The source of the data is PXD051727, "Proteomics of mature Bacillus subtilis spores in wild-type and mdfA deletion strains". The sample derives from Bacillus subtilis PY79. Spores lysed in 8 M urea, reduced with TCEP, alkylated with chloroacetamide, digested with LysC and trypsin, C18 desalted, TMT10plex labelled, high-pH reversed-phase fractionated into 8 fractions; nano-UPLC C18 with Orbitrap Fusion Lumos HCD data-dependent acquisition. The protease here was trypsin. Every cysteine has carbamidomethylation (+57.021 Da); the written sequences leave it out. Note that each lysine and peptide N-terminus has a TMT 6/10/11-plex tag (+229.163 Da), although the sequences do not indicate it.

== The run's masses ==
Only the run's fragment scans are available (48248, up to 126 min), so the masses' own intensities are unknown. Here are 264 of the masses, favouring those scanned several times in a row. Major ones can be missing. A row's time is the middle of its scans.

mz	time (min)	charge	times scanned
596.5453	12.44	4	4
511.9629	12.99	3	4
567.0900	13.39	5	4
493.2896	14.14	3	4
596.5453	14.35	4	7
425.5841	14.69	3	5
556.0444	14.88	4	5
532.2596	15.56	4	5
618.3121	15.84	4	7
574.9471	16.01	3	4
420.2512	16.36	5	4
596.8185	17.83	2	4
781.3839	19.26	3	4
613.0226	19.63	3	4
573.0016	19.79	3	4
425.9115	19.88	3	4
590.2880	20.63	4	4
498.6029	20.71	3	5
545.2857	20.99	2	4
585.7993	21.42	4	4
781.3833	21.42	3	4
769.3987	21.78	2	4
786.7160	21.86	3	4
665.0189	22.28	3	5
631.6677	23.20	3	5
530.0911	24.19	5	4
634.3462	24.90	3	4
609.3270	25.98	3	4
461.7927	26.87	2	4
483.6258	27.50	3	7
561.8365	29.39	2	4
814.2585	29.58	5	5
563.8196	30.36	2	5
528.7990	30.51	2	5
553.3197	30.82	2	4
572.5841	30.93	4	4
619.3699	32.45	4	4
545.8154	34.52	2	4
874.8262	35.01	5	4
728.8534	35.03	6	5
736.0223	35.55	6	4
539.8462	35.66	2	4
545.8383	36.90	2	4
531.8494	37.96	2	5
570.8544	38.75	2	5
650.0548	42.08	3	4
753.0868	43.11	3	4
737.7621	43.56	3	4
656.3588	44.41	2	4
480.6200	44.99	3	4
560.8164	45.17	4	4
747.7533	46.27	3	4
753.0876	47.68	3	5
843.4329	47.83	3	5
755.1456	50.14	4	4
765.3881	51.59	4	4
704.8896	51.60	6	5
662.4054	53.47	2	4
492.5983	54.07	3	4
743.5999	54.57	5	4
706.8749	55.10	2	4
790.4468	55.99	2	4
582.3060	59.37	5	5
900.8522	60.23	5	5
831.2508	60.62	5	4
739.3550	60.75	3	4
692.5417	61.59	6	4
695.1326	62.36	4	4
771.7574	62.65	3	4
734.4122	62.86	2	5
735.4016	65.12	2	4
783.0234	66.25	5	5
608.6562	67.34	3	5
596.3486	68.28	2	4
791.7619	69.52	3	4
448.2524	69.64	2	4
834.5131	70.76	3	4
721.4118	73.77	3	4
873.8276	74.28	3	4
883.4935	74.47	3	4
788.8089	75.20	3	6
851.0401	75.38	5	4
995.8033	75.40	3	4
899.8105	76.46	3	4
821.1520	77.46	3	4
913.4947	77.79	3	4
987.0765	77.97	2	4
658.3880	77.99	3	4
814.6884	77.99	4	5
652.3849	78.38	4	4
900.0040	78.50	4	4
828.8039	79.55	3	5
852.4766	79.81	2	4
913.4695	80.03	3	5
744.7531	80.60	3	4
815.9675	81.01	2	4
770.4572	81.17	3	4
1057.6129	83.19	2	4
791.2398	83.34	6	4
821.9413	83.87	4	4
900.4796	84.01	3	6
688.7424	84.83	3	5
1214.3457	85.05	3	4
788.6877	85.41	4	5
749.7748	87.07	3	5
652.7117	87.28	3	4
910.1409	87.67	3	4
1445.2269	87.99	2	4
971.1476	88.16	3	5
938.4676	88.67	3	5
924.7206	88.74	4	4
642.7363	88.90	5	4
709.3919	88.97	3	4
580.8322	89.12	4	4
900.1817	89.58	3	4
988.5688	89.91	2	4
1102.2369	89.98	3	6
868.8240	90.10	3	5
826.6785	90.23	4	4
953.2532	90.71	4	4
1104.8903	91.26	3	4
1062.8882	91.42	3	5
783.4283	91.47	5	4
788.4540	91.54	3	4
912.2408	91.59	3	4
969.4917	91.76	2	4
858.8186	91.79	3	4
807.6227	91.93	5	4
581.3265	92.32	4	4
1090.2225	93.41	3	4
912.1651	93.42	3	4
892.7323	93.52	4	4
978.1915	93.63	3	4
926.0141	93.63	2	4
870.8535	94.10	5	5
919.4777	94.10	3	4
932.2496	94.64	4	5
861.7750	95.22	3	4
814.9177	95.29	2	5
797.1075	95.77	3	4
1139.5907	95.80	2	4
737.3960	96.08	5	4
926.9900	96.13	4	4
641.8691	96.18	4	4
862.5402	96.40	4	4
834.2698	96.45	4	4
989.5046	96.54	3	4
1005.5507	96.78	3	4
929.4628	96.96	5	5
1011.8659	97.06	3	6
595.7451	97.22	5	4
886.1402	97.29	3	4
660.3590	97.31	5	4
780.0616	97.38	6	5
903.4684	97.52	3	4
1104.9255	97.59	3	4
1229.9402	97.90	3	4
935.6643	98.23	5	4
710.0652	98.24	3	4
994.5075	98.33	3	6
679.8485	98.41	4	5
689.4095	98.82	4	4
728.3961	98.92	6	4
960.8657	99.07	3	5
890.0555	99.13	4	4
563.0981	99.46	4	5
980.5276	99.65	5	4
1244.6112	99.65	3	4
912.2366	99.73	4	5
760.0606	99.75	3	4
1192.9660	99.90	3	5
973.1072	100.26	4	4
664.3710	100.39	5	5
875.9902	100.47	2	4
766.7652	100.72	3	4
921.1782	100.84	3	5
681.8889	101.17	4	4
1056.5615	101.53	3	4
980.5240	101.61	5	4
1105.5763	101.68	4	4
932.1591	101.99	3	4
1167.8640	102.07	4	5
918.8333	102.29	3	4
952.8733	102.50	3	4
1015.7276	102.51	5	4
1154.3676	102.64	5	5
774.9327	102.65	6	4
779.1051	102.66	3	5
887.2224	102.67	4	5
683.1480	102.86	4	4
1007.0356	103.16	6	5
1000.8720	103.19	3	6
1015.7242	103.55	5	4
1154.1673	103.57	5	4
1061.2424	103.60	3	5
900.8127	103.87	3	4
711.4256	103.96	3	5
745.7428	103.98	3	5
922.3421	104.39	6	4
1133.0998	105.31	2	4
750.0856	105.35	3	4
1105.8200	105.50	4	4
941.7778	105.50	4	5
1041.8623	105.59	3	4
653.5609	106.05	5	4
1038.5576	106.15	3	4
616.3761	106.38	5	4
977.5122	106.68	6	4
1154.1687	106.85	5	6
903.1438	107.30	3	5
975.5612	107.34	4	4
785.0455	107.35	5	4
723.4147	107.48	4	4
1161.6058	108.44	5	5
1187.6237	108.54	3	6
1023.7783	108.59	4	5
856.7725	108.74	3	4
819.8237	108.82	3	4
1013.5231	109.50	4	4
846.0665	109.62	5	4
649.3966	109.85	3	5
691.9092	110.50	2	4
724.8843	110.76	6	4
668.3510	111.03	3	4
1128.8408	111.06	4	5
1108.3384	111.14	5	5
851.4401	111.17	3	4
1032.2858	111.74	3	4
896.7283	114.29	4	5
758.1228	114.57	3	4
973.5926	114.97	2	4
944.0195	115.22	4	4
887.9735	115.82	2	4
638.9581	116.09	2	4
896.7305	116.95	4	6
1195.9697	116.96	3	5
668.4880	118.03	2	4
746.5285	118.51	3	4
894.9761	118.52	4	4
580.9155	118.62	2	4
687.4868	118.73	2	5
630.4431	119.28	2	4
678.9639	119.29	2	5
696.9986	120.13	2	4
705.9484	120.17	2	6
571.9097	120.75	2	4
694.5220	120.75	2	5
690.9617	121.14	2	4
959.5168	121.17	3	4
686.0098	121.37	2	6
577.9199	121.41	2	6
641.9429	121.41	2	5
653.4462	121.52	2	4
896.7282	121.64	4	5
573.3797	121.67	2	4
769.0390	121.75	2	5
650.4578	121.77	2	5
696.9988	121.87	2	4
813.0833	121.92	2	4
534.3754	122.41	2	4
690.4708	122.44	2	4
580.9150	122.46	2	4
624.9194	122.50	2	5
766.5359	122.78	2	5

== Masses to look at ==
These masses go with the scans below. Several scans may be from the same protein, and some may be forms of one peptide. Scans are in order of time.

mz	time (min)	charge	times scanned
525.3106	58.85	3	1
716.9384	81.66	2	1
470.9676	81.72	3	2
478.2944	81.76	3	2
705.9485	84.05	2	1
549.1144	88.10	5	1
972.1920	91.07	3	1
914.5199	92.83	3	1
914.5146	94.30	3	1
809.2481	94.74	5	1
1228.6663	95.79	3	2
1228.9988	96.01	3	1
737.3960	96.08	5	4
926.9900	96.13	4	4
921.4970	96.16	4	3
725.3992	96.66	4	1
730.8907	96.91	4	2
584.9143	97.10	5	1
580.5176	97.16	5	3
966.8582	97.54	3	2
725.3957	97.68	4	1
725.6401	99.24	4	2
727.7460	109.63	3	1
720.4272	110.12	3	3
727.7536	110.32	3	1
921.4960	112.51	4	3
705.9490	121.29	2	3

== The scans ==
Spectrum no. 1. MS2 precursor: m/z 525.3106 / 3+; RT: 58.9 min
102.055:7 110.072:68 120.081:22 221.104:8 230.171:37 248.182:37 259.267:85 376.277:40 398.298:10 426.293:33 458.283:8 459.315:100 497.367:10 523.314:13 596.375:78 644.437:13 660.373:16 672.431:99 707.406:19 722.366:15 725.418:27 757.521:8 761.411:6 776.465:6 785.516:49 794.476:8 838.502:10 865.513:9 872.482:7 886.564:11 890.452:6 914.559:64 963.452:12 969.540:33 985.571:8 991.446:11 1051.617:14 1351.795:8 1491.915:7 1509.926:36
Peptide: PVVFLEHM[Oxidation]K
Confidence: near certain, 99%
Source protein: Pyruvate dehydrogenase E1 component subunit beta (pdhB, P21882)
Peak identities: 102.06 = immonium E | 110.07 = immonium H | 120.08 = immonium F | 230.17 = intact tag | 376.28 = y1 | 398.30 = a2 | 426.29 = b2 | 459.32 = y2-CH4SO | 497.37 = a3 | 523.31 = y2 | 596.38 = y3-CH4SO | 644.44 = a4 | 660.37 = y3 | 672.43 = b4 | 725.42 = y4-CH4SO | 757.52 = a5 | 785.52 = b5 | 838.50 = y5-CH4SO | 886.56 = a6 | 914.56 = b6 | 985.57 = y6-CH4SO | 1051.62 = b7

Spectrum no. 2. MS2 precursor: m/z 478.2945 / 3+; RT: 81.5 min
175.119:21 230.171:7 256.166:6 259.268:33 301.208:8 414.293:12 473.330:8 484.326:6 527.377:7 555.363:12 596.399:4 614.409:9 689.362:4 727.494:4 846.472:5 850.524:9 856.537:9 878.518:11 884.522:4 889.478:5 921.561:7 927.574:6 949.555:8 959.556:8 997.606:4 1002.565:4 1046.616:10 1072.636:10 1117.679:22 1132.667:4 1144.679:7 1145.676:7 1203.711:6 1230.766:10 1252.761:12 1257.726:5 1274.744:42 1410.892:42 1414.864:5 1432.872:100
Peptide: AILSLEAPVLR and a sodium ion in place of a proton (+21.982 Da), position not fixed by the fragments
Confidence: very likely, 90%
Source protein: Pyruvate dehydrogenase E1 component subunit beta (pdhB, P21882)
Peak identities: 175.12 = y1 | 230.17 = intact tag | 301.21 = b1 | 414.29 = b2 | 484.33 = y4 | 527.38 = b3 | 555.36 = y5 | 596.40 = b4-H2O | 614.41 = b4 | 689.36 = y6-NH3 | 727.49 = b5 | 850.52 = a6 | 878.52 = b6 | 889.48 = y8-NH3 | 921.56 = a7 | 949.56 = b7 | 1002.57 = y9-NH3 | 1046.62 = b8 | 1117.68 = a9 | 1132.67 = y10 | 1145.68 = b9 | 1432.87 = prec

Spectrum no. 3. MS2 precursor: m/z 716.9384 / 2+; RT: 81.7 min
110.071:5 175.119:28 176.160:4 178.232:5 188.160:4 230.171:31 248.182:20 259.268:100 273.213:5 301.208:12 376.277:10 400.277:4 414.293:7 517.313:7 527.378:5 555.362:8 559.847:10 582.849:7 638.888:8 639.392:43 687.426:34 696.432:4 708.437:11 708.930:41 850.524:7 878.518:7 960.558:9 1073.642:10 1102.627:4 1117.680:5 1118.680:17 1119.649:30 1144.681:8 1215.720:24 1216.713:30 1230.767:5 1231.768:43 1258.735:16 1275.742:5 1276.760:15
The same neutral mass as scan 2, in a different charge state and at about the same time. Shared peaks include scan 2's b1, b2, b3, b6, y1 and y5.
Peptide: AILSLEAPVLR plus a sodium ion in place of a proton (+21.982 Da), site not determined
Confidence: likely, 65%
Source protein: Pyruvate dehydrogenase E1 component subunit beta (pdhB, P21882), if the peptide is right
Peak identities: 175.12 = y1 | 230.17 = intact tag | 273.21 = a1 | 301.21 = b1 | 414.29 = b2 | 527.38 = b3 | 555.36 = y5 | 850.52 = a6 | 878.52 = b6

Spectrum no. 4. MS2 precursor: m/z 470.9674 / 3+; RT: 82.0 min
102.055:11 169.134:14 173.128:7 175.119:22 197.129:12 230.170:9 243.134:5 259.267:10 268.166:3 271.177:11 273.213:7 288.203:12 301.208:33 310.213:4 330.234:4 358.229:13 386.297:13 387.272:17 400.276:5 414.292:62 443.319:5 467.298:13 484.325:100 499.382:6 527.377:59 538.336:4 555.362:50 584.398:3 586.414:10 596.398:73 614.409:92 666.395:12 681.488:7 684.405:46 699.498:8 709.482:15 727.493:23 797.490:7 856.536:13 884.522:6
Against scan 2, this peptide measures about 21.98 Da lighter. Recurring here: scan 2's b1, b2, b3, b4, b5, y1, y4 and y5. Shifted by that mass: scan 2's b6 to 856.54.
Peptide: AILSLEAPVLR
Confidence: near certain, 99%
Source protein: Pyruvate dehydrogenase E1 component subunit beta (pdhB, P21882)
Peak identities: 102.06 = immonium E | 169.13 = PV-CO internal | 175.12 = y1 | 197.13 = PV internal | 230.17 = intact tag | 243.13 = LE internal | 268.17 = APV internal | 271.18 = y2-NH3 | 273.21 = a1 | 288.20 = y2 | 301.21 = b1 | 310.21 = PVL internal | 386.30 = a2 | 387.27 = y3 | 414.29 = b2 | 467.30 = y4-NH3 | 484.33 = y4 | 499.38 = a3 | 527.38 = b3 | 538.34 = y5-NH3 | 555.36 = y5 | 586.41 = a4 | 596.40 = b4-H2O | 614.41 = b4 | 666.40 = y6-H2O | 684.41 = y6 | 699.50 = a5 | 709.48 = b5-H2O | 727.49 = b5 | 797.49 = y7 | 856.54 = b6 | 884.52 = y8

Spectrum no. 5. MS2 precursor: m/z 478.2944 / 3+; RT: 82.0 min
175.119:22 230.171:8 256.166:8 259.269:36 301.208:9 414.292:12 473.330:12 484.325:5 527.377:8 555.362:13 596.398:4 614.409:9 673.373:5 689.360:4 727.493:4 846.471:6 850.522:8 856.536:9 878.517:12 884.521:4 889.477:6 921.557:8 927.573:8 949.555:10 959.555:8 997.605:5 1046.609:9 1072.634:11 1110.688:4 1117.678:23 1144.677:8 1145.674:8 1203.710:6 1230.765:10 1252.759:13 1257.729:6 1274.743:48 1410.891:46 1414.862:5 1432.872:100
The same precursor as scan 2. Shared peaks include scan 2's b5, b6, b7, b8, b9, y1, y4 and y5.
Peptide: AILSLEAPVLR plus a sodium ion in place of a proton (+21.982 Da), site not determined
Confidence: very likely, 90%
Source protein: Pyruvate dehydrogenase E1 component subunit beta (pdhB, P21882)
Peak identities: 175.12 = y1 | 230.17 = intact tag | 301.21 = b1 | 414.29 = b2 | 484.33 = y4 | 527.38 = b3 | 555.36 = y5 | 596.40 = b4-H2O | 614.41 = b4 | 689.36 = y6-NH3 | 727.49 = b5 | 850.52 = a6 | 878.52 = b6 | 889.48 = y8-NH3 | 921.56 = a7 | 949.56 = b7 | 1046.61 = b8 | 1117.68 = a9 | 1145.67 = b9 | 1432.87 = prec

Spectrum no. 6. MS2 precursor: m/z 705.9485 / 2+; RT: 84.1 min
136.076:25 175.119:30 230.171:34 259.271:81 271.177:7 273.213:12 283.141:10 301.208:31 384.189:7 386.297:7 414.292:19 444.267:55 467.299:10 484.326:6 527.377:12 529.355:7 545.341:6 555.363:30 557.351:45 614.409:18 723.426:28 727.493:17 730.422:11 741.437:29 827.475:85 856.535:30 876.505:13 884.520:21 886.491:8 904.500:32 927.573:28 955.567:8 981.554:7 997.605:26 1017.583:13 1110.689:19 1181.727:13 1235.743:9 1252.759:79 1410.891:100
Same neutral mass as scan 4, in a different charge state, but 2 min later. Shared peaks include scan 4's b3, b4, b5, b6, y1, y4, y5 and y8.
Peptide: AILSLEAPVLR
Confidence: near certain, 99%
Source protein: Pyruvate dehydrogenase E1 component subunit beta (pdhB, P21882)
Peak identities: 175.12 = y1 | 230.17 = intact tag | 271.18 = y2-NH3 | 273.21 = a1 | 301.21 = b1 | 386.30 = a2 | 414.29 = b2 | 467.30 = y4-NH3 | 484.33 = y4 | 527.38 = b3 | 555.36 = y5 | 614.41 = b4 | 727.49 = b5 | 856.54 = b6 | 884.52 = y8 | 927.57 = b7 | 997.61 = y9 | 1110.69 = y10 | 1410.89 = prec

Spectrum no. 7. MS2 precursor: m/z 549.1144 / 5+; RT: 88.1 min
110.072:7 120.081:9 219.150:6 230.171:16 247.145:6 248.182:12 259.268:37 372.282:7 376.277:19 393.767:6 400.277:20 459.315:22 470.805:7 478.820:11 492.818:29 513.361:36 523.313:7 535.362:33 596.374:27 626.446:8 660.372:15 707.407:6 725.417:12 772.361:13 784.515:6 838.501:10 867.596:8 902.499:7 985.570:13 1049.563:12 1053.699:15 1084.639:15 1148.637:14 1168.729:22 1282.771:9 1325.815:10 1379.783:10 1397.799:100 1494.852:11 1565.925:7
Compared with scan 1, this peptide measures about 1167.63 Da heavier. The peaks in common include that scan's y1, y2 and y3.
Peptide: GLLISAIRDNDPVVFLEHM[Oxidation]K
Confidence: near certain, 99%
Source protein: Pyruvate dehydrogenase E1 component subunit beta (pdhB, P21882)
Peak identities: 110.07 = immonium H | 120.08 = immonium F | 219.15 = VF-CO internal | 230.17 = intact tag | 247.15 = VF internal | 372.28 = a2 | 376.28 = y1 | 400.28 = b2 | 459.32 = y2-CH4SO | 513.36 = b3 | 523.31 = y2 | 596.37 = y3-CH4SO | 626.45 = b4 | 660.37 = y3 | 725.42 = y4-CH4SO | 784.52 = b6 | 838.50 = y5-CH4SO | 902.50 = y5 | 985.57 = y6-CH4SO | 1049.56 = y6 | 1053.70 = b8 | 1084.64 = y7-CH4SO | 1148.64 = y7 | 1168.73 = b9 | 1282.77 = b10 | 1379.78 = b11-H2O | 1397.80 = b11 | 1494.85 = b12

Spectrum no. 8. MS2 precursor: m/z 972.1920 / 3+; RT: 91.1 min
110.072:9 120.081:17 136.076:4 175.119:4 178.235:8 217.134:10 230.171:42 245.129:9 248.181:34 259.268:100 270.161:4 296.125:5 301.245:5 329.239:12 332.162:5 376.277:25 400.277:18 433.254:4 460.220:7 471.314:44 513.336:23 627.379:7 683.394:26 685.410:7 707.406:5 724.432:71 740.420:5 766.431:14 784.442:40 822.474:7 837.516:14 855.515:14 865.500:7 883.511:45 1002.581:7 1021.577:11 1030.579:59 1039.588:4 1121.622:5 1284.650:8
Peptide: VAAPDTVFPFSQAESVW[Oxidation]LPNHK
Confidence: very likely, 90%
Source protein: Pyruvate dehydrogenase E1 component subunit beta (pdhB, P21882)
Peak identities: 110.07 = immonium H | 120.08 = immonium F | 217.13 = FP-CO internal | 230.17 = intact tag | 245.13 = FP internal | 301.25 = a1 | 329.24 = b1 | 332.16 = PFS internal | 376.28 = y1 | 400.28 = b2 | 460.22 = PFSQ internal | 471.31 = b3 | 513.34 = y2 | 627.38 = y3 | 683.39 = b5 | 707.41 = y4-NH3 | 724.43 = y4 | 766.43 = b6-H2O | 784.44 = b6 | 837.52 = y5 | 855.52 = a7 | 865.50 = b7-H2O | 883.51 = b7 | 1002.58 = a8 | 1030.58 = b8 | 1039.59 = y6 | 1284.65 = y21-H2O++

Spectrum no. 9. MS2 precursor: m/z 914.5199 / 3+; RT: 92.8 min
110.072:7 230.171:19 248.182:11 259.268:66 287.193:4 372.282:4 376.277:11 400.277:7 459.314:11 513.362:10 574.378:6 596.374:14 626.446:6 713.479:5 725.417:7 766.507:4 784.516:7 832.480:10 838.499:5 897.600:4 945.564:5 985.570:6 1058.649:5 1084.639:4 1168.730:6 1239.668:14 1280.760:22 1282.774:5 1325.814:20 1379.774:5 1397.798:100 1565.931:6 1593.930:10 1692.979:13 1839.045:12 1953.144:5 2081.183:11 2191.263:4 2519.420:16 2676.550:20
The same neutral mass as scan 7, at another charge, but 5 min later. The peaks in common include scan 7's b2, b3, b4, b6, b9, b10, b11 and y1.
Peptide: GLLISAIRDNDPVVFLEHM[Oxidation]K
Confidence: near certain, 99%
Source protein: Pyruvate dehydrogenase E1 component subunit beta (pdhB, P21882)
Peak identities: 110.07 = immonium H | 230.17 = intact tag | 287.19 = b1 | 372.28 = a2 | 376.28 = y1 | 400.28 = b2 | 459.31 = y2-CH4SO | 513.36 = b3 | 596.37 = y3-CH4SO | 626.45 = b4 | 713.48 = b5 | 725.42 = y4-CH4SO | 766.51 = b6-H2O | 784.52 = b6 | 838.50 = y5-CH4SO | 897.60 = b7 | 985.57 = y6-CH4SO | 1084.64 = y7-CH4SO | 1168.73 = b9 | 1280.76 = y9-CH4SO | 1282.77 = b10 | 1397.80 = b11 | 1565.93 = a13 | 1593.93 = b13 | 1692.98 = b14 | 1953.14 = b16

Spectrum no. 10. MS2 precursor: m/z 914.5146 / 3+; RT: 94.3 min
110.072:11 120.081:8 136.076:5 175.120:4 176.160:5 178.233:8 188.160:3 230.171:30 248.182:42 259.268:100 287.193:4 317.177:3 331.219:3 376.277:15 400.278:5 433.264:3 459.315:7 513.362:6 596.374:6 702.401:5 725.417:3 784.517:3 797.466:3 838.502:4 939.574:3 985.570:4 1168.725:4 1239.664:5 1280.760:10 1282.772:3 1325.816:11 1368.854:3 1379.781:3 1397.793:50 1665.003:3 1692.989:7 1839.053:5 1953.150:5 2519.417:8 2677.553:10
The same neutral mass as scan 7, in a different charge state, but 6 min later. Recurring here: that scan's b2, b3, b6, b9, b10, b11 and y1.
Peptide: GLLISAIRDNDPVVFLEHM[Oxidation]K
Confidence: near certain, 99%
Source protein: Pyruvate dehydrogenase E1 component subunit beta (pdhB, P21882)
Peak identities: 110.07 = immonium H | 120.08 = immonium F | 230.17 = intact tag | 287.19 = b1 | 376.28 = y1 | 400.28 = b2 | 459.32 = y2-CH4SO | 513.36 = b3 | 596.37 = y3-CH4SO | 725.42 = y4-CH4SO | 784.52 = b6 | 797.47 = b13++ | 838.50 = y5-CH4SO | 985.57 = y6-CH4SO | 1168.73 = b9 | 1280.76 = y9-CH4SO | 1282.77 = b10 | 1379.78 = b11-H2O | 1397.79 = b11 | 1665.00 = a14 | 1692.99 = b14 | 1953.15 = b16

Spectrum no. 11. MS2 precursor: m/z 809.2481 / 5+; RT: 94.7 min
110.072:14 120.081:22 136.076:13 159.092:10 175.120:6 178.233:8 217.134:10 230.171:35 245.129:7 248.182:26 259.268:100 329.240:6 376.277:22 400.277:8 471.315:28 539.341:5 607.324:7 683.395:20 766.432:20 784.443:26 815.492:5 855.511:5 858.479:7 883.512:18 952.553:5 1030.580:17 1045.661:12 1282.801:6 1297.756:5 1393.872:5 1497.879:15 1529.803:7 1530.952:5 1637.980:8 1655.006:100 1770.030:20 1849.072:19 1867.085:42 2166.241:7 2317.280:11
Peptide: VAAPDTVFPFSQAESVWLPN[Deamidated]HKDVLETARK selected as M+1
Confidence: very likely, 90%
Source protein: Pyruvate dehydrogenase E1 component subunit beta (pdhB, P21882)
Peak identities: 110.07 = immonium H | 120.08 = immonium F | 159.09 = immonium W | 217.13 = FP-CO internal | 230.17 = intact tag | 245.13 = FP internal | 329.24 = b1 | 376.28 = y1 | 400.28 = b2 | 471.32 = b3 | 683.40 = b5 | 766.43 = b6-H2O | 784.44 = b6 | 815.49 = y5-H2O | 855.51 = a7 | 883.51 = b7 | 1030.58 = b8 | 1045.66 = y7 | 1637.98 = y10-NH3 | 1655.01 = y10 | 1770.03 = y11 | 1849.07 = y12-H2O | 1867.09 = y12 | 2166.24 = y14

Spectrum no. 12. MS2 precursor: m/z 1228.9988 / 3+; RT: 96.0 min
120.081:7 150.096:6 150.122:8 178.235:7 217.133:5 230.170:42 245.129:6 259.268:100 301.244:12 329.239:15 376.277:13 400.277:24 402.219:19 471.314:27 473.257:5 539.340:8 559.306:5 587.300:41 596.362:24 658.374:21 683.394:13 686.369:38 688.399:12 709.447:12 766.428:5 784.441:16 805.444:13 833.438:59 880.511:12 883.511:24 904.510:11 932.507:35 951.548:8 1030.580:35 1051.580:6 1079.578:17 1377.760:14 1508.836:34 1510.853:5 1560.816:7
Peptide: VAAPDTVFPFSQAESVWLPNHKDVLETAR selected as M+2
Confidence: very likely, 90%
Source protein: Pyruvate dehydrogenase E1 component subunit beta (pdhB, P21882)
Peak identities: 120.08 = immonium F | 230.17 = intact tag | 301.24 = a1 | 329.24 = b1 | 400.28 = b2 | 402.22 = y7++ | 471.31 = b3 | 683.39 = b5 | 688.40 = y6 | 766.43 = b6-H2O | 784.44 = b6 | 883.51 = b7 | 904.51 = y13++ | 1030.58 = b8 | 1508.84 = y11 | 1560.82 = b13

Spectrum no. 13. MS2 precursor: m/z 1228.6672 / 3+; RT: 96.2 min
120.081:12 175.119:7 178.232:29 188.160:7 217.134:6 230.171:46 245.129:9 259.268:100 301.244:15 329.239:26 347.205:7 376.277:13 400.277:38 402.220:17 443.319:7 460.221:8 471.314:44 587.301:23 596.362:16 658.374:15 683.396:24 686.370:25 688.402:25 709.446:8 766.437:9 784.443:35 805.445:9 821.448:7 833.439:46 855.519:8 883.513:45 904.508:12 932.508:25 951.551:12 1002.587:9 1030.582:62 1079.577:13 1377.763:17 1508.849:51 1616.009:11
Peptide: VAAPDTVFPFSQAESVWLPNHKDVLETAR selected as M+1
Confidence: very likely, 90%
Source protein: Pyruvate dehydrogenase E1 component subunit beta (pdhB, P21882)
Peak identities: 120.08 = immonium F | 175.12 = y1 | 217.13 = FP-CO internal | 230.17 = intact tag | 245.13 = FP internal | 301.24 = a1 | 329.24 = b1 | 347.21 = y3 | 400.28 = b2 | 402.22 = y7++ | 443.32 = a3 | 460.22 = PFSQ internal | 471.31 = b3 | 683.40 = b5 | 688.40 = y6 | 766.44 = b6-H2O | 784.44 = b6 | 821.45 = PNHKD internal | 855.52 = a7 | 883.51 = b7 | 904.51 = y13++ | 1002.59 = a8 | 1030.58 = b8 | 1508.85 = y11

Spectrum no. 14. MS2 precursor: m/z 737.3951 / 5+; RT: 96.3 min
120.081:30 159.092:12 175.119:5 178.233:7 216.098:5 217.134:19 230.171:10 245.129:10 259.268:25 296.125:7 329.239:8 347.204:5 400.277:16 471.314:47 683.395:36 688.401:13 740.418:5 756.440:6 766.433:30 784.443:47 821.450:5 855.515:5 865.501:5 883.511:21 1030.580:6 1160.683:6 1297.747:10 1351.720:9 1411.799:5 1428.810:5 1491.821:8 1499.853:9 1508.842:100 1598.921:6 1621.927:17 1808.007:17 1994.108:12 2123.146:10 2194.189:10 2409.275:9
Against scan 8, this peptide measures about 768.38 Da heavier. Recurring here: scan 8's b1, b2, b3, b5, b6, b7 and b8. Shifted by that mass: that scan's y6 to 1808.01 (y13 here).
Peptide: VAAPDTVFPFSQAESVWLPNHKDVLETAR
Confidence: near certain, 99%
Source protein: Pyruvate dehydrogenase E1 component subunit beta (pdhB, P21882)
Peak identities: 120.08 = immonium F | 159.09 = immonium W | 175.12 = y1 | 216.10 = SQ internal | 217.13 = FP-CO internal | 230.17 = intact tag | 245.13 = FP internal | 329.24 = b1 | 347.20 = y3 | 400.28 = b2 | 471.31 = b3 | 683.40 = b5 | 688.40 = y6 | 766.43 = b6-H2O | 784.44 = b6 | 821.45 = PNHKD internal | 855.52 = a7 | 865.50 = b7-H2O | 883.51 = b7 | 1030.58 = b8 | 1160.68 = y8 | 1297.75 = y9 | 1411.80 = y10 | 1491.82 = y11-NH3 | 1508.84 = y11 | 1621.93 = y12 | 1808.01 = y13 | 1994.11 = y15 | 2123.15 = y16 | 2194.19 = y17 | 2409.28 = y19

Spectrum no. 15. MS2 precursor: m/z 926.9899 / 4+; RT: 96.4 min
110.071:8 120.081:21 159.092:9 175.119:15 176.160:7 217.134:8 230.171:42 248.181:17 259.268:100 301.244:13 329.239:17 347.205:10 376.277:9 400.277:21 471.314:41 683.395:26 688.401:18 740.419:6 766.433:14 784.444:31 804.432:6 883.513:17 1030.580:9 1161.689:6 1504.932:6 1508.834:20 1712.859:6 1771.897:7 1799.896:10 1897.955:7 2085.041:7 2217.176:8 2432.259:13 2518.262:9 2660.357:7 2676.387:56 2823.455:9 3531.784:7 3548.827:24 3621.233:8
Peptide: VAAPDTVFPFSQAESVWLPNHKDVLETAR, carrying a sodium ion in place of a proton (+21.982 Da) at an undetermined site
Confidence: toss-up, 40%
Source protein: Pyruvate dehydrogenase E1 component subunit beta (pdhB, P21882), if the peptide is right
Peak identities: 110.07 = immonium H | 120.08 = immonium F | 159.09 = immonium W | 175.12 = y1 | 230.17 = intact tag | 301.24 = a1 | 329.24 = b1 | 347.21 = y3 | 400.28 = b2 | 471.31 = b3 | 683.40 = b5 | 688.40 = y6 | 766.43 = b6-H2O | 784.44 = b6 | 883.51 = b7 | 1030.58 = b8 | 1508.83 = y11 | 1897.96 = b16

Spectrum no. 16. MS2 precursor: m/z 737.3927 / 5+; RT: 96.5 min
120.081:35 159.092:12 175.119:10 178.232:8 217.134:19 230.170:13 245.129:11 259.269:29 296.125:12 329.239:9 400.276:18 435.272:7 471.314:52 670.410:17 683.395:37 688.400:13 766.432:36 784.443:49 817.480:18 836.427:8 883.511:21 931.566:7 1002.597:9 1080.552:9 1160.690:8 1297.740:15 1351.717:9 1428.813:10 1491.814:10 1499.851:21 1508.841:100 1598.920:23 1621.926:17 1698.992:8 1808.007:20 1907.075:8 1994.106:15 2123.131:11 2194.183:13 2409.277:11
The same precursor as scan 14 and at about the same time. Shared peaks include that scan's y9, y11, y12, y13, y15, y16, y17 and y19.
Peptide: VAAPDTVFPFSQAESVWLPNHKDVLETAR
Confidence: very likely, 90%
Source protein: Pyruvate dehydrogenase E1 component subunit beta (pdhB, P21882)
Peak identities: 120.08 = immonium F | 159.09 = immonium W | 175.12 = y1 | 217.13 = FP-CO internal | 230.17 = intact tag | 245.13 = FP internal | 329.24 = b1 | 400.28 = b2 | 471.31 = b3 | 683.40 = b5 | 688.40 = y6 | 766.43 = b6-H2O | 784.44 = b6 | 883.51 = b7 | 1160.69 = y8 | 1297.74 = y9 | 1491.81 = y11-NH3 | 1508.84 = y11 | 1621.93 = y12 | 1808.01 = y13 | 1907.08 = y14 | 1994.11 = y15 | 2123.13 = y16 | 2194.18 = y17 | 2409.28 = y19
Another precursor seems to contribute: AQAGLFLAM[Oxidation]QYPSEISGVTNADFLR, charge 4, m/z 736.88; its peaks: 435.27 = y3 | 670.41 = b5 | 817.48 = b6 | 836.43 = y7

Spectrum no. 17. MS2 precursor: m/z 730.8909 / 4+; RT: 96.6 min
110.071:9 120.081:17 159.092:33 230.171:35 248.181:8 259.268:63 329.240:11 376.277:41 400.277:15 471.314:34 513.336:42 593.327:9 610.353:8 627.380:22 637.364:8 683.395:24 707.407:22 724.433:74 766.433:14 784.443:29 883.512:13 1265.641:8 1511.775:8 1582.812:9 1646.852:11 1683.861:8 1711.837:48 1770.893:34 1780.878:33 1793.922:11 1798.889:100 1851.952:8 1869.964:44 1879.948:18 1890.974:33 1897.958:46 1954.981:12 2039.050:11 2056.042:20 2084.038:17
Peptide: unknown

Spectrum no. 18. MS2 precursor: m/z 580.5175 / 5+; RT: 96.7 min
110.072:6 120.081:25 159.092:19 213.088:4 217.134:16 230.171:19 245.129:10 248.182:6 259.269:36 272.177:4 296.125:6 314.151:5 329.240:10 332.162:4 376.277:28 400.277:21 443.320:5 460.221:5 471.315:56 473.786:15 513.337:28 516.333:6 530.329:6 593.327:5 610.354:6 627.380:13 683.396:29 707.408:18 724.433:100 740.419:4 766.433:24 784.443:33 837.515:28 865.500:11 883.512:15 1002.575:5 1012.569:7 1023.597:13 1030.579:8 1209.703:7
Compared with scan 8, the neutral mass is about 16.00 Da lighter. Shared peaks include that scan's b6, b7, b8, y1, y2, y3, y4 and y5. Shifted by that mass: scan 8's y6 to 1023.60.
Peptide: VAAPDTVFPFSQAESVWLPNHK
Confidence: near certain, 99%
Source protein: Pyruvate dehydrogenase E1 component subunit beta (pdhB, P21882)
Peak identities: 110.07 = immonium H | 120.08 = immonium F | 159.09 = immonium W | 213.09 = PD internal | 217.13 = FP-CO internal | 230.17 = intact tag | 245.13 = FP internal | 314.15 = PFS-H2O internal | 329.24 = b1 | 332.16 = PFS internal | 376.28 = y1 | 400.28 = b2 | 443.32 = a3 | 460.22 = PFSQ internal | 471.32 = b3 | 513.34 = y2 | 610.35 = y3-NH3 | 627.38 = y3 | 683.40 = b5 | 707.41 = y4-NH3 | 724.43 = y4 | 766.43 = b6-H2O | 784.44 = b6 | 837.52 = y5 | 865.50 = b7-H2O | 883.51 = b7 | 1012.57 = b8-H2O | 1023.60 = y6 | 1030.58 = b8 | 1209.70 = y8

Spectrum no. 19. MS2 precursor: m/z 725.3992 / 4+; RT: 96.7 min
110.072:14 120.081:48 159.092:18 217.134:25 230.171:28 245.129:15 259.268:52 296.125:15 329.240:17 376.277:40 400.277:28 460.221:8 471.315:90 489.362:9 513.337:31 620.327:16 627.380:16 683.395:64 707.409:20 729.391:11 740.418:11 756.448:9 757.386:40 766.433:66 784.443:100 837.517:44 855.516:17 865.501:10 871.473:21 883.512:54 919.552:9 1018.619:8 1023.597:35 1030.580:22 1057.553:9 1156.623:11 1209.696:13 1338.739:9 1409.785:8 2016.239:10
Same neutral mass as scan 18, at another charge and at about the same time. Shared peaks include that scan's b7, b8, y1, y2, y3, y5, y6 and y8.
Peptide: VAAPDTVFPFSQAESVWLPNHK
Confidence: very likely, 90%
Source protein: Pyruvate dehydrogenase E1 component subunit beta (pdhB, P21882)
Peak identities: 110.07 = immonium H | 120.08 = immonium F | 159.09 = immonium W | 217.13 = FP-CO internal | 230.17 = intact tag | 245.13 = FP internal | 329.24 = b1 | 376.28 = y1 | 400.28 = b2 | 460.22 = PFSQ internal | 471.32 = b3 | 513.34 = y2 | 627.38 = y3 | 683.40 = b5 | 707.41 = y4-NH3 | 756.45 = a6 | 766.43 = b6-H2O | 784.44 = b6 | 837.52 = y5 | 855.52 = a7 | 865.50 = b7-H2O | 883.51 = b7 | 1023.60 = y6 | 1030.58 = b8 | 1209.70 = y8 | 1338.74 = y9 | 1409.79 = y10

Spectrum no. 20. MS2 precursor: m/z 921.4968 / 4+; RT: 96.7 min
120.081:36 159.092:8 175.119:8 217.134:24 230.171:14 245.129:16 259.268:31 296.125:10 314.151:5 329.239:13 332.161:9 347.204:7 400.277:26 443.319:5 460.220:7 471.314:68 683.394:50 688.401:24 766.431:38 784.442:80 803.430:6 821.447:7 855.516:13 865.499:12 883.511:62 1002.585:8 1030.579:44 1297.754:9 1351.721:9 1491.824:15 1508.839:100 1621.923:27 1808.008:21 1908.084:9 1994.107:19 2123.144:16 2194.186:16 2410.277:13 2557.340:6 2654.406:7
Same neutral mass as scan 14, in a different charge state and at about the same time. Recurring here: that scan's y6, y9, y11, y12, y13, y15, y16 and y17.
Peptide: VAAPDTVFPFSQAESVWLPNHKDVLETAR
Confidence: near certain, 99%
Source protein: Pyruvate dehydrogenase E1 component subunit beta (pdhB, P21882)
Peak identities: 120.08 = immonium F | 159.09 = immonium W | 175.12 = y1 | 217.13 = FP-CO internal | 230.17 = intact tag | 245.13 = FP internal | 314.15 = PFS-H2O internal | 329.24 = b1 | 332.16 = PFS internal | 347.20 = y3 | 400.28 = b2 | 443.32 = a3 | 460.22 = PFSQ internal | 471.31 = b3 | 683.39 = b5 | 688.40 = y6 | 766.43 = b6-H2O | 784.44 = b6 | 803.43 = y7 | 821.45 = PNHKD internal | 855.52 = a7 | 865.50 = b7-H2O | 883.51 = b7 | 1002.59 = a8 | 1030.58 = b8 | 1297.75 = y9 | 1491.82 = y11-NH3 | 1508.84 = y11 | 1621.92 = y12 | 1808.01 = y13 | 1994.11 = y15 | 2123.14 = y16 | 2194.19 = y17

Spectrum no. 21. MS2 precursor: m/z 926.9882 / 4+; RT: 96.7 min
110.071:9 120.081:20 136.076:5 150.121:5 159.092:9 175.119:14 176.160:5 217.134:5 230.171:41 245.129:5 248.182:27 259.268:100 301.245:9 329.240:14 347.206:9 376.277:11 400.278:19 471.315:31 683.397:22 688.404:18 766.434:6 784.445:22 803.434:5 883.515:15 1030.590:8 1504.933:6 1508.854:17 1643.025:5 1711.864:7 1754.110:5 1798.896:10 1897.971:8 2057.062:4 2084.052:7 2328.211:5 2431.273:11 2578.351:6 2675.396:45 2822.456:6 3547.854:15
Relative to scan 20, this peptide measures about 21.97 Da heavier. Shared peaks include scan 20's b6, b7, b8, y1, y3, y6, y7 and y11.
Peptide: VAAPDTVFPFSQAESVWLPNHKDVLETAR and a sodium ion in place of a proton (+21.982 Da), position not fixed by the fragments
Confidence: very likely, 90%
Source protein: Pyruvate dehydrogenase E1 component subunit beta (pdhB, P21882)
Peak identities: 110.07 = immonium H | 120.08 = immonium F | 159.09 = immonium W | 175.12 = y1 | 217.13 = FP-CO internal | 230.17 = intact tag | 245.13 = FP internal | 301.25 = a1 | 329.24 = b1 | 347.21 = y3 | 400.28 = b2 | 471.32 = b3 | 683.40 = b5 | 688.40 = y6 | 766.43 = b6-H2O | 784.45 = b6 | 803.43 = y7 | 883.52 = b7 | 1030.59 = b8 | 1508.85 = y11 | 1711.86 = b14 | 1798.90 = b15 | 1897.97 = b16 | 2084.05 = b17 | 2431.27 = y19 | 2578.35 = y20 | 2675.40 = y21 | 2822.46 = y22

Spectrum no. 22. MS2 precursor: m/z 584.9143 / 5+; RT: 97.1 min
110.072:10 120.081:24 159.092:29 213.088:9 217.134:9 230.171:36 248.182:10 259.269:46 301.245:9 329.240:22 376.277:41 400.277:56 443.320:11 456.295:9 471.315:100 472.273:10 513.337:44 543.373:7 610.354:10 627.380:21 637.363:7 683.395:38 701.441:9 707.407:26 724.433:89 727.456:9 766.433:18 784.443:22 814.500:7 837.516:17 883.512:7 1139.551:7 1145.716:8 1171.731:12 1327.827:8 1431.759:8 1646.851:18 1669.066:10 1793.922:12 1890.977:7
Against scan 19, the neutral mass is about 21.97 Da heavier. The peaks in common include scan 19's b3, b5, b6, b7, y1, y2, y3 and y5. Moved by the same mass: scan 19's y10 to 1431.76.
Peptide: VAAPDTVFPFSQAESVWLPNHK, carrying a sodium ion in place of a proton (+21.982 Da) at an undetermined site
Confidence: very likely, 90%
Source protein: Pyruvate dehydrogenase E1 component subunit beta (pdhB, P21882)
Peak identities: 110.07 = immonium H | 120.08 = immonium F | 159.09 = immonium W | 213.09 = PD internal | 230.17 = intact tag | 301.25 = a1 | 329.24 = b1 | 376.28 = y1 | 400.28 = b2 | 443.32 = a3 | 471.32 = b3 | 513.34 = y2 | 610.35 = y3-NH3 | 627.38 = y3 | 683.40 = b5 | 707.41 = y4-NH3 | 724.43 = y4 | 766.43 = b6-H2O | 784.44 = b6 | 837.52 = y5 | 883.51 = b7 | 1431.76 = y10 | 1646.85 = y12 | 1793.92 = y13 | 1890.98 = y14

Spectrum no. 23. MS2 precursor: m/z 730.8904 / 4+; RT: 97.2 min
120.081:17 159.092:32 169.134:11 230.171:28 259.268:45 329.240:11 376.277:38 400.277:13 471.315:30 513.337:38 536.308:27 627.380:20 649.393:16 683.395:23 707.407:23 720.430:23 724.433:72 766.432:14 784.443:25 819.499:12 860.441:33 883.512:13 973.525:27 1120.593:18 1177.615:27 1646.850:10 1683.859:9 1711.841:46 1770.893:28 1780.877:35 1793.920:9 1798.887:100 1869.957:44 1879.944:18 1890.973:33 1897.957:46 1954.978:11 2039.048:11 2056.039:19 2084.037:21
Same neutral mass as scan 22, in a different charge state and at about the same time. The peaks in common include scan 22's b7, y1, y2, y3, y4, y12, y13 and y14.
Peptide: VAAPDTVFPFSQAESVWLPNHK plus a sodium ion in place of a proton (+21.982 Da), site not determined
Confidence: very likely, 90%
Source protein: Pyruvate dehydrogenase E1 component subunit beta (pdhB, P21882)
Peak identities: 120.08 = immonium F | 159.09 = immonium W | 230.17 = intact tag | 329.24 = b1 | 376.28 = y1 | 400.28 = b2 | 471.32 = b3 | 513.34 = y2 | 627.38 = y3 | 683.40 = b5 | 707.41 = y4-NH3 | 724.43 = y4 | 766.43 = b6-H2O | 784.44 = b6 | 883.51 = b7 | 1646.85 = y12 | 1770.89 = a15 | 1780.88 = b15-H2O | 1793.92 = y13 | 1798.89 = b15 | 1869.96 = a16 | 1879.94 = b16-H2O | 1890.97 = y14 | 1897.96 = b16 | 2056.04 = a17 | 2084.04 = b17

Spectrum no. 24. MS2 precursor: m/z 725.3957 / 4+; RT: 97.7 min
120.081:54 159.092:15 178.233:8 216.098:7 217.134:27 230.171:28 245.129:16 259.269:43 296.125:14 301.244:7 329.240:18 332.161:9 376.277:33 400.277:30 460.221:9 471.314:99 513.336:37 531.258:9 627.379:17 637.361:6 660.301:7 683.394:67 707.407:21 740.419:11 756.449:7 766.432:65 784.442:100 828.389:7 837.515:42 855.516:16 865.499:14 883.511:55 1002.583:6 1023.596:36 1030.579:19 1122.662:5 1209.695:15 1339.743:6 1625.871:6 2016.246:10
The same neutral mass as scan 18, at another charge. Shared peaks include that scan's b7, b8, y1, y2, y3, y5, y6 and y8.
Peptide: VAAPDTVFPFSQAESVWLPNHK
Confidence: near certain, 99%
Source protein: Pyruvate dehydrogenase E1 component subunit beta (pdhB, P21882)
Peak identities: 120.08 = immonium F | 159.09 = immonium W | 216.10 = SQ internal | 217.13 = FP-CO internal | 230.17 = intact tag | 245.13 = FP internal | 301.24 = a1 | 329.24 = b1 | 332.16 = PFS internal | 376.28 = y1 | 400.28 = b2 | 460.22 = PFSQ internal | 471.31 = b3 | 513.34 = y2 | 531.26 = PFSQA internal | 627.38 = y3 | 660.30 = PFSQAE internal | 683.39 = b5 | 707.41 = y4-NH3 | 756.45 = a6 | 766.43 = b6-H2O | 784.44 = b6 | 837.52 = y5 | 855.52 = a7 | 865.50 = b7-H2O | 883.51 = b7 | 1002.58 = a8 | 1023.60 = y6 | 1030.58 = b8 | 1122.66 = y7 | 1209.70 = y8

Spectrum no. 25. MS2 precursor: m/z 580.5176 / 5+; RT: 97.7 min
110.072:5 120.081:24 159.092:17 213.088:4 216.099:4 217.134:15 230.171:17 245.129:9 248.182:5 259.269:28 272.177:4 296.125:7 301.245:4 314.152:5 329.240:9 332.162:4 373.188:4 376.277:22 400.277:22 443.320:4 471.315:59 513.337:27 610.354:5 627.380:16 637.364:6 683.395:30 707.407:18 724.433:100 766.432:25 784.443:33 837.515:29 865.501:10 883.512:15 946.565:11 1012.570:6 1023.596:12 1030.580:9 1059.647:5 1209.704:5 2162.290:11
Same precursor as scan 18. The peaks in common include that scan's b8, y1, y2, y3, y4, y5, y6 and y8.
Peptide: VAAPDTVFPFSQAESVWLPNHK
Confidence: near certain, 99%
Source protein: Pyruvate dehydrogenase E1 component subunit beta (pdhB, P21882)
Peak identities: 110.07 = immonium H | 120.08 = immonium F | 159.09 = immonium W | 213.09 = PD internal | 216.10 = SQ internal | 217.13 = FP-CO internal | 230.17 = intact tag | 245.13 = FP internal | 301.25 = a1 | 314.15 = PFS-H2O internal | 329.24 = b1 | 332.16 = PFS internal | 373.19 = SVW internal | 376.28 = y1 | 400.28 = b2 | 443.32 = a3 | 471.32 = b3 | 513.34 = y2 | 610.35 = y3-NH3 | 627.38 = y3 | 683.40 = b5 | 707.41 = y4-NH3 | 724.43 = y4 | 766.43 = b6-H2O | 784.44 = b6 | 837.52 = y5 | 865.50 = b7-H2O | 883.51 = b7 | 1012.57 = b8-H2O | 1023.60 = y6 | 1030.58 = b8 | 1209.70 = y8

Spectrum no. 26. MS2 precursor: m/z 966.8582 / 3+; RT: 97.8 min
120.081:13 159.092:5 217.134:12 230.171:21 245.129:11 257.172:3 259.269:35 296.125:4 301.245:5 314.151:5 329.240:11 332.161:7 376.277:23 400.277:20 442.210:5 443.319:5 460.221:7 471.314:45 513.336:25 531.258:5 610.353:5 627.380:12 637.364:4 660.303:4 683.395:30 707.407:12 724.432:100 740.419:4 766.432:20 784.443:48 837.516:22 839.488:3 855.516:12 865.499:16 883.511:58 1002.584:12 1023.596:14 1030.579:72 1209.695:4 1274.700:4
The same neutral mass as scan 24, at another charge and at about the same time. Shared peaks include that scan's b7, b8, y1, y2, y3, y5, y6 and y8.
Peptide: VAAPDTVFPFSQAESVWLPNHK
Confidence: near certain, 99%
Source protein: Pyruvate dehydrogenase E1 component subunit beta (pdhB, P21882)
Peak identities: 120.08 = immonium F | 159.09 = immonium W | 217.13 = FP-CO internal | 230.17 = intact tag | 245.13 = FP internal | 257.17 = y2++ | 301.25 = a1 | 314.15 = PFS-H2O internal | 329.24 = b1 | 332.16 = PFS internal | 376.28 = y1 | 400.28 = b2 | 443.32 = a3 | 460.22 = PFSQ internal | 471.31 = b3 | 513.34 = y2 | 531.26 = PFSQA internal | 610.35 = y3-NH3 | 627.38 = y3 | 660.30 = PFSQAE internal | 683.40 = b5 | 707.41 = y4-NH3 | 724.43 = y4 | 766.43 = b6-H2O | 784.44 = b6 | 837.52 = y5 | 855.52 = a7 | 865.50 = b7-H2O | 883.51 = b7 | 1002.58 = a8 | 1023.60 = y6 | 1030.58 = b8 | 1209.70 = y8 | 1274.70 = b10

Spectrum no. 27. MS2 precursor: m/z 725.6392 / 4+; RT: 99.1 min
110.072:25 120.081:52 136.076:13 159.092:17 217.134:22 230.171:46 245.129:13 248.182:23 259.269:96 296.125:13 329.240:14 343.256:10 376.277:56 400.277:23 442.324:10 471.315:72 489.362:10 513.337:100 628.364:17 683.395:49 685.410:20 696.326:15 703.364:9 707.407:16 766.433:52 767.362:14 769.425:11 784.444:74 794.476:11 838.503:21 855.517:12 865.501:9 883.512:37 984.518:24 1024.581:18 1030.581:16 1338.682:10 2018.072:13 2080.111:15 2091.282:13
Against scan 19, the neutral mass is about 0.96 Da heavier. Shared peaks include that scan's b2, b3, b5, b6, b7, b8, y1 and y2.
Peptide: VAAPDTVFPFSQAESVWLPN[Deamidated]HK
Confidence: near certain, 99%
Source protein: Pyruvate dehydrogenase E1 component subunit beta (pdhB, P21882)
Peak identities: 110.07 = immonium H | 120.08 = immonium F | 159.09 = immonium W | 217.13 = FP-CO internal | 230.17 = intact tag | 245.13 = FP internal | 329.24 = b1 | 376.28 = y1 | 400.28 = b2 | 471.32 = b3 | 513.34 = y2 | 628.36 = y3 | 683.40 = b5 | 707.41 = y4-H2O | 766.43 = b6-H2O | 784.44 = b6 | 838.50 = y5 | 855.52 = a7 | 865.50 = b7-H2O | 883.51 = b7 | 1024.58 = y6 | 1030.58 = b8

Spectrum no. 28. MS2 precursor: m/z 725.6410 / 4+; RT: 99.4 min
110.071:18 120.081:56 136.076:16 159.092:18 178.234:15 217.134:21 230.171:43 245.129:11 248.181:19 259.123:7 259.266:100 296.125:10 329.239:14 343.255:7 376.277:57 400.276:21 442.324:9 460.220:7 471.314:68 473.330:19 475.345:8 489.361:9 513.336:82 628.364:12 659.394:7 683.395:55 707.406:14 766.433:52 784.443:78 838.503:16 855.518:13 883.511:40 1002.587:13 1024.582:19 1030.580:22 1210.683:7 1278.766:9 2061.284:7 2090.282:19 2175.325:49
Same precursor as scan 27 and at about the same time. Shared peaks include that scan's b6, b7, b8, y1, y2, y3, y5 and y6.
Peptide: VAAPDTVFPFSQAESVWLPN[Deamidated]HK
Confidence: near certain, 99%
Source protein: Pyruvate dehydrogenase E1 component subunit beta (pdhB, P21882)
Peak identities: 110.07 = immonium H | 120.08 = immonium F | 159.09 = immonium W | 217.13 = FP-CO internal | 230.17 = intact tag | 245.13 = FP internal | 329.24 = b1 | 376.28 = y1 | 400.28 = b2 | 460.22 = PFSQ internal | 471.31 = b3 | 513.34 = y2 | 628.36 = y3 | 683.40 = b5 | 707.41 = y4-H2O | 766.43 = b6-H2O | 784.44 = b6 | 838.50 = y5 | 855.52 = a7 | 883.51 = b7 | 1002.59 = a8 | 1024.58 = y6 | 1030.58 = b8 | 1210.68 = y8

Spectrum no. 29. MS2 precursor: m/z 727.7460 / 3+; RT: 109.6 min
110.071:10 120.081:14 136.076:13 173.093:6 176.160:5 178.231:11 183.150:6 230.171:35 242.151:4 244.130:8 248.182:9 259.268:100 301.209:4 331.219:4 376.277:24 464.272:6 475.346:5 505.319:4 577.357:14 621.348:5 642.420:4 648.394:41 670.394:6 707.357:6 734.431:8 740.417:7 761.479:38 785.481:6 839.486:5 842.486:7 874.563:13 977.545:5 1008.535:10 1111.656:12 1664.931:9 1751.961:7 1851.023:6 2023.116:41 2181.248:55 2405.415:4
Peptide: none found

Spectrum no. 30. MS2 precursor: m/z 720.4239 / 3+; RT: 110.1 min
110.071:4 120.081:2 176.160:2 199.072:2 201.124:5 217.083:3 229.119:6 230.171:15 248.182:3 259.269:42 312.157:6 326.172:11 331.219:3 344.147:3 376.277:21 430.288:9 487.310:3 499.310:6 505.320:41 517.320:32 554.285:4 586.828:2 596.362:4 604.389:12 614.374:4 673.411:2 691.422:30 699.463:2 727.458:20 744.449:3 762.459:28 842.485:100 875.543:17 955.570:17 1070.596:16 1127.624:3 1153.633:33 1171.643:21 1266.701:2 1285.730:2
Peptide: TVSPLDIDTIIASVEK
Confidence: near certain, 99%
Source protein: Pyruvate dehydrogenase E1 component subunit beta (pdhB, P21882)
Peak identities: 199.07 = DT-H2O internal | 201.12 = LD-CO internal | 217.08 = DT internal | 229.12 = LD internal | 230.17 = intact tag | 326.17 = PLD internal | 331.22 = b1 | 344.15 = DID internal | 376.28 = y1 | 430.29 = b2 | 487.31 = y2-H2O | 499.31 = b3-H2O | 505.32 = y2 | 517.32 = b3 | 554.29 = PLDID internal | 596.36 = b4-H2O | 604.39 = y3 | 614.37 = b4 | 673.41 = y4-H2O | 691.42 = y4 | 699.46 = a5 | 727.46 = b5 | 744.45 = y5-H2O | 762.46 = y5 | 842.49 = b6 | 875.54 = y6 | 955.57 = b7 | 1070.60 = b8 | 1153.63 = b9-H2O | 1171.64 = b9

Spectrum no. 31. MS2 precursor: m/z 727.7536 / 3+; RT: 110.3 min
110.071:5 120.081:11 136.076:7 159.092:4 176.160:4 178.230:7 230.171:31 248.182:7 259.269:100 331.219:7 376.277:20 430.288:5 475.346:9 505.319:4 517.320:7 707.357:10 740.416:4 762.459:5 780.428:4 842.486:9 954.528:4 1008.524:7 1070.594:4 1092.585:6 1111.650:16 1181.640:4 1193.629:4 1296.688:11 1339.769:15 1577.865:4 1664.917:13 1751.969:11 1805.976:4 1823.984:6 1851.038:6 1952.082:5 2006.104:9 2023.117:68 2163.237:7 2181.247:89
Relative to scan 30, this peptide measures about 21.99 Da heavier. Shared peaks include that scan's b1, b2, b3, b6, y1, y2 and y5. Moved by the same mass: that scan's b8 to 1092.59, b9 to 1193.63.
Peptide: TVSPLDIDTIIASVEK with a sodium ion in place of a proton (+21.982 Da); the site is not settled
Confidence: very likely, 90%
Source protein: Pyruvate dehydrogenase E1 component subunit beta (pdhB, P21882)
Peak identities: 230.17 = intact tag | 331.22 = b1 | 376.28 = y1 | 430.29 = b2 | 505.32 = y2 | 517.32 = b3 | 762.46 = y5 | 842.49 = b6 | 1092.59 = b8 | 1193.63 = b9 | 1339.77 = y10 | 1577.87 = b13 | 1751.97 = y14 | 1805.98 = b15 | 1851.04 = y15 | 2181.25 = prec

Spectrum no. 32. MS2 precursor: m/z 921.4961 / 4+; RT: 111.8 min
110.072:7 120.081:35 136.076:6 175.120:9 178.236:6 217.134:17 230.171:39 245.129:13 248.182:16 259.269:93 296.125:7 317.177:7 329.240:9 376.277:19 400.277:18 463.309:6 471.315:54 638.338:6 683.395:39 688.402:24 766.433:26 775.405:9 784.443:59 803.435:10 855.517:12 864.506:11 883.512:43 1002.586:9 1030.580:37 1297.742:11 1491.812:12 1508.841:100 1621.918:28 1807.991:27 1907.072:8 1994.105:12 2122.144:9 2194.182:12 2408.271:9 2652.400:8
The same precursor as scan 20, but 15 min later. Recurring here: that scan's y1, y6, y7, y9, y11, y12, y15 and y17.
Peptide: VAAPDTVFPFSQAESVWLPNHKDVLETAR
Confidence: near certain, 99%
Source protein: Pyruvate dehydrogenase E1 component subunit beta (pdhB, P21882)
Peak identities: 110.07 = immonium H | 120.08 = immonium F | 175.12 = y1 | 217.13 = FP-CO internal | 230.17 = intact tag | 245.13 = FP internal | 329.24 = b1 | 400.28 = b2 | 471.32 = b3 | 683.40 = b5 | 688.40 = y6 | 766.43 = b6-H2O | 784.44 = b6 | 803.44 = y7 | 855.52 = a7 | 883.51 = b7 | 1002.59 = a8 | 1030.58 = b8 | 1297.74 = y9 | 1491.81 = y11-NH3 | 1508.84 = y11 | 1621.92 = y12 | 1907.07 = y14 | 1994.11 = y15 | 2194.18 = y17

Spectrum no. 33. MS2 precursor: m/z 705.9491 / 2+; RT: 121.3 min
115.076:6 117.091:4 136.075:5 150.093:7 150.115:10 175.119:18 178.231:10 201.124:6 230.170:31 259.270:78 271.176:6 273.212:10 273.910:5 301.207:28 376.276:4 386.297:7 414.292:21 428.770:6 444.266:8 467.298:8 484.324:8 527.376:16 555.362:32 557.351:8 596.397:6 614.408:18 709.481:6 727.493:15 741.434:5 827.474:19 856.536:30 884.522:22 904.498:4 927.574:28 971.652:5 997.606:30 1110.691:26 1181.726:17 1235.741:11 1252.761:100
Same precursor as scan 6, but 37 min later. The peaks in common include that scan's b6, b7, y1, y4, y5, y8, y9 and y10.
Peptide: AILSLEAPVLR
Confidence: near certain, 99%
Source protein: Pyruvate dehydrogenase E1 component subunit beta (pdhB, P21882)
Peak identities: 175.12 = y1 | 201.12 = LS internal | 230.17 = intact tag | 271.18 = y2-NH3 | 273.21 = a1 | 301.21 = b1 | 386.30 = a2 | 414.29 = b2 | 467.30 = y4-NH3 | 484.32 = y4 | 527.38 = b3 | 555.36 = y5 | 596.40 = b4-H2O | 614.41 = b4 | 709.48 = b5-H2O | 727.49 = b5 | 856.54 = b6 | 884.52 = y8 | 927.57 = b7 | 997.61 = y9 | 1110.69 = y10

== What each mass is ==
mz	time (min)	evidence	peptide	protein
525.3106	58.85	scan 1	PVVFLEHM[Oxidation]K	pdhB
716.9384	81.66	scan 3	AILSLEAPVLR with a sodium ion in place of a proton (+21.982 Da) (unlocalised) (uncertain)	pdhB, if the peptide is right
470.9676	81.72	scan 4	AILSLEAPVLR	pdhB
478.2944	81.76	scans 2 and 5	AILSLEAPVLR with a sodium ion in place of a proton (+21.982 Da) (unlocalised)	pdhB
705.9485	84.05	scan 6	AILSLEAPVLR	pdhB
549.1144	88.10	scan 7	GLLISAIRDNDPVVFLEHM[Oxidation]K	pdhB
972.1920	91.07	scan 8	VAAPDTVFPFSQAESVW[Oxidation]LPNHK	pdhB
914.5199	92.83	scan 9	GLLISAIRDNDPVVFLEHM[Oxidation]K	pdhB
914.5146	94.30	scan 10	GLLISAIRDNDPVVFLEHM[Oxidation]K	pdhB
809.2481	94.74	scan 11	VAAPDTVFPFSQAESVWLPN[Deamidated]HKDVLETARK selected as M+1	pdhB
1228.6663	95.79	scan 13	VAAPDTVFPFSQAESVWLPNHKDVLETAR selected as M+1	pdhB
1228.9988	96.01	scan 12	VAAPDTVFPFSQAESVWLPNHKDVLETAR selected as M+2	pdhB
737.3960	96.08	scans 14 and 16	VAAPDTVFPFSQAESVWLPNHKDVLETAR	pdhB
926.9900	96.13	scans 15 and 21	VAAPDTVFPFSQAESVWLPNHKDVLETAR with a sodium ion in place of a proton (+21.982 Da) (unlocalised)	pdhB
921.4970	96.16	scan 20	VAAPDTVFPFSQAESVWLPNHKDVLETAR	pdhB
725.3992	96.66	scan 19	VAAPDTVFPFSQAESVWLPNHK	pdhB
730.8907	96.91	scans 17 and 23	VAAPDTVFPFSQAESVWLPNHK + a sodium ion in place of a proton (+21.982 Da) (site open)	pdhB
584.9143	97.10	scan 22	VAAPDTVFPFSQAESVWLPNHK + a sodium ion in place of a proton (+21.982 Da) (site open)	pdhB
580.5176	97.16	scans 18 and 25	VAAPDTVFPFSQAESVWLPNHK	pdhB
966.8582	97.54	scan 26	VAAPDTVFPFSQAESVWLPNHK	pdhB
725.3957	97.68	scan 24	VAAPDTVFPFSQAESVWLPNHK	pdhB
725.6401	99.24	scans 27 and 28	VAAPDTVFPFSQAESVWLPN[Deamidated]HK	pdhB
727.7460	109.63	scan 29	unassigned	-
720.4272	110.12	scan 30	TVSPLDIDTIIASVEK	pdhB
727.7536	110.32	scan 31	TVSPLDIDTIIASVEK, carrying a sodium ion in place of a proton (+21.982 Da) at an undetermined site	pdhB
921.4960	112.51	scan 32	VAAPDTVFPFSQAESVWLPNHKDVLETAR	pdhB
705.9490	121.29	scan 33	AILSLEAPVLR	pdhB

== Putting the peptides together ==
- Scans 1, 2, 4, 5, 6, 7, 8, 9, 10, 11, 12, 13, 14, 16, 18, 19, 20, 21, 22, 23, 24, 25, 26, 27, 28, 30, 31, 32 and 33: 7 peptides of Pyruvate dehydrogenase E1 component subunit beta (pdhB, P21882). These scans cover residues 156-175, 238-253 and 281-321 of its 325 residues. Scans 3 and 15 may belong here too.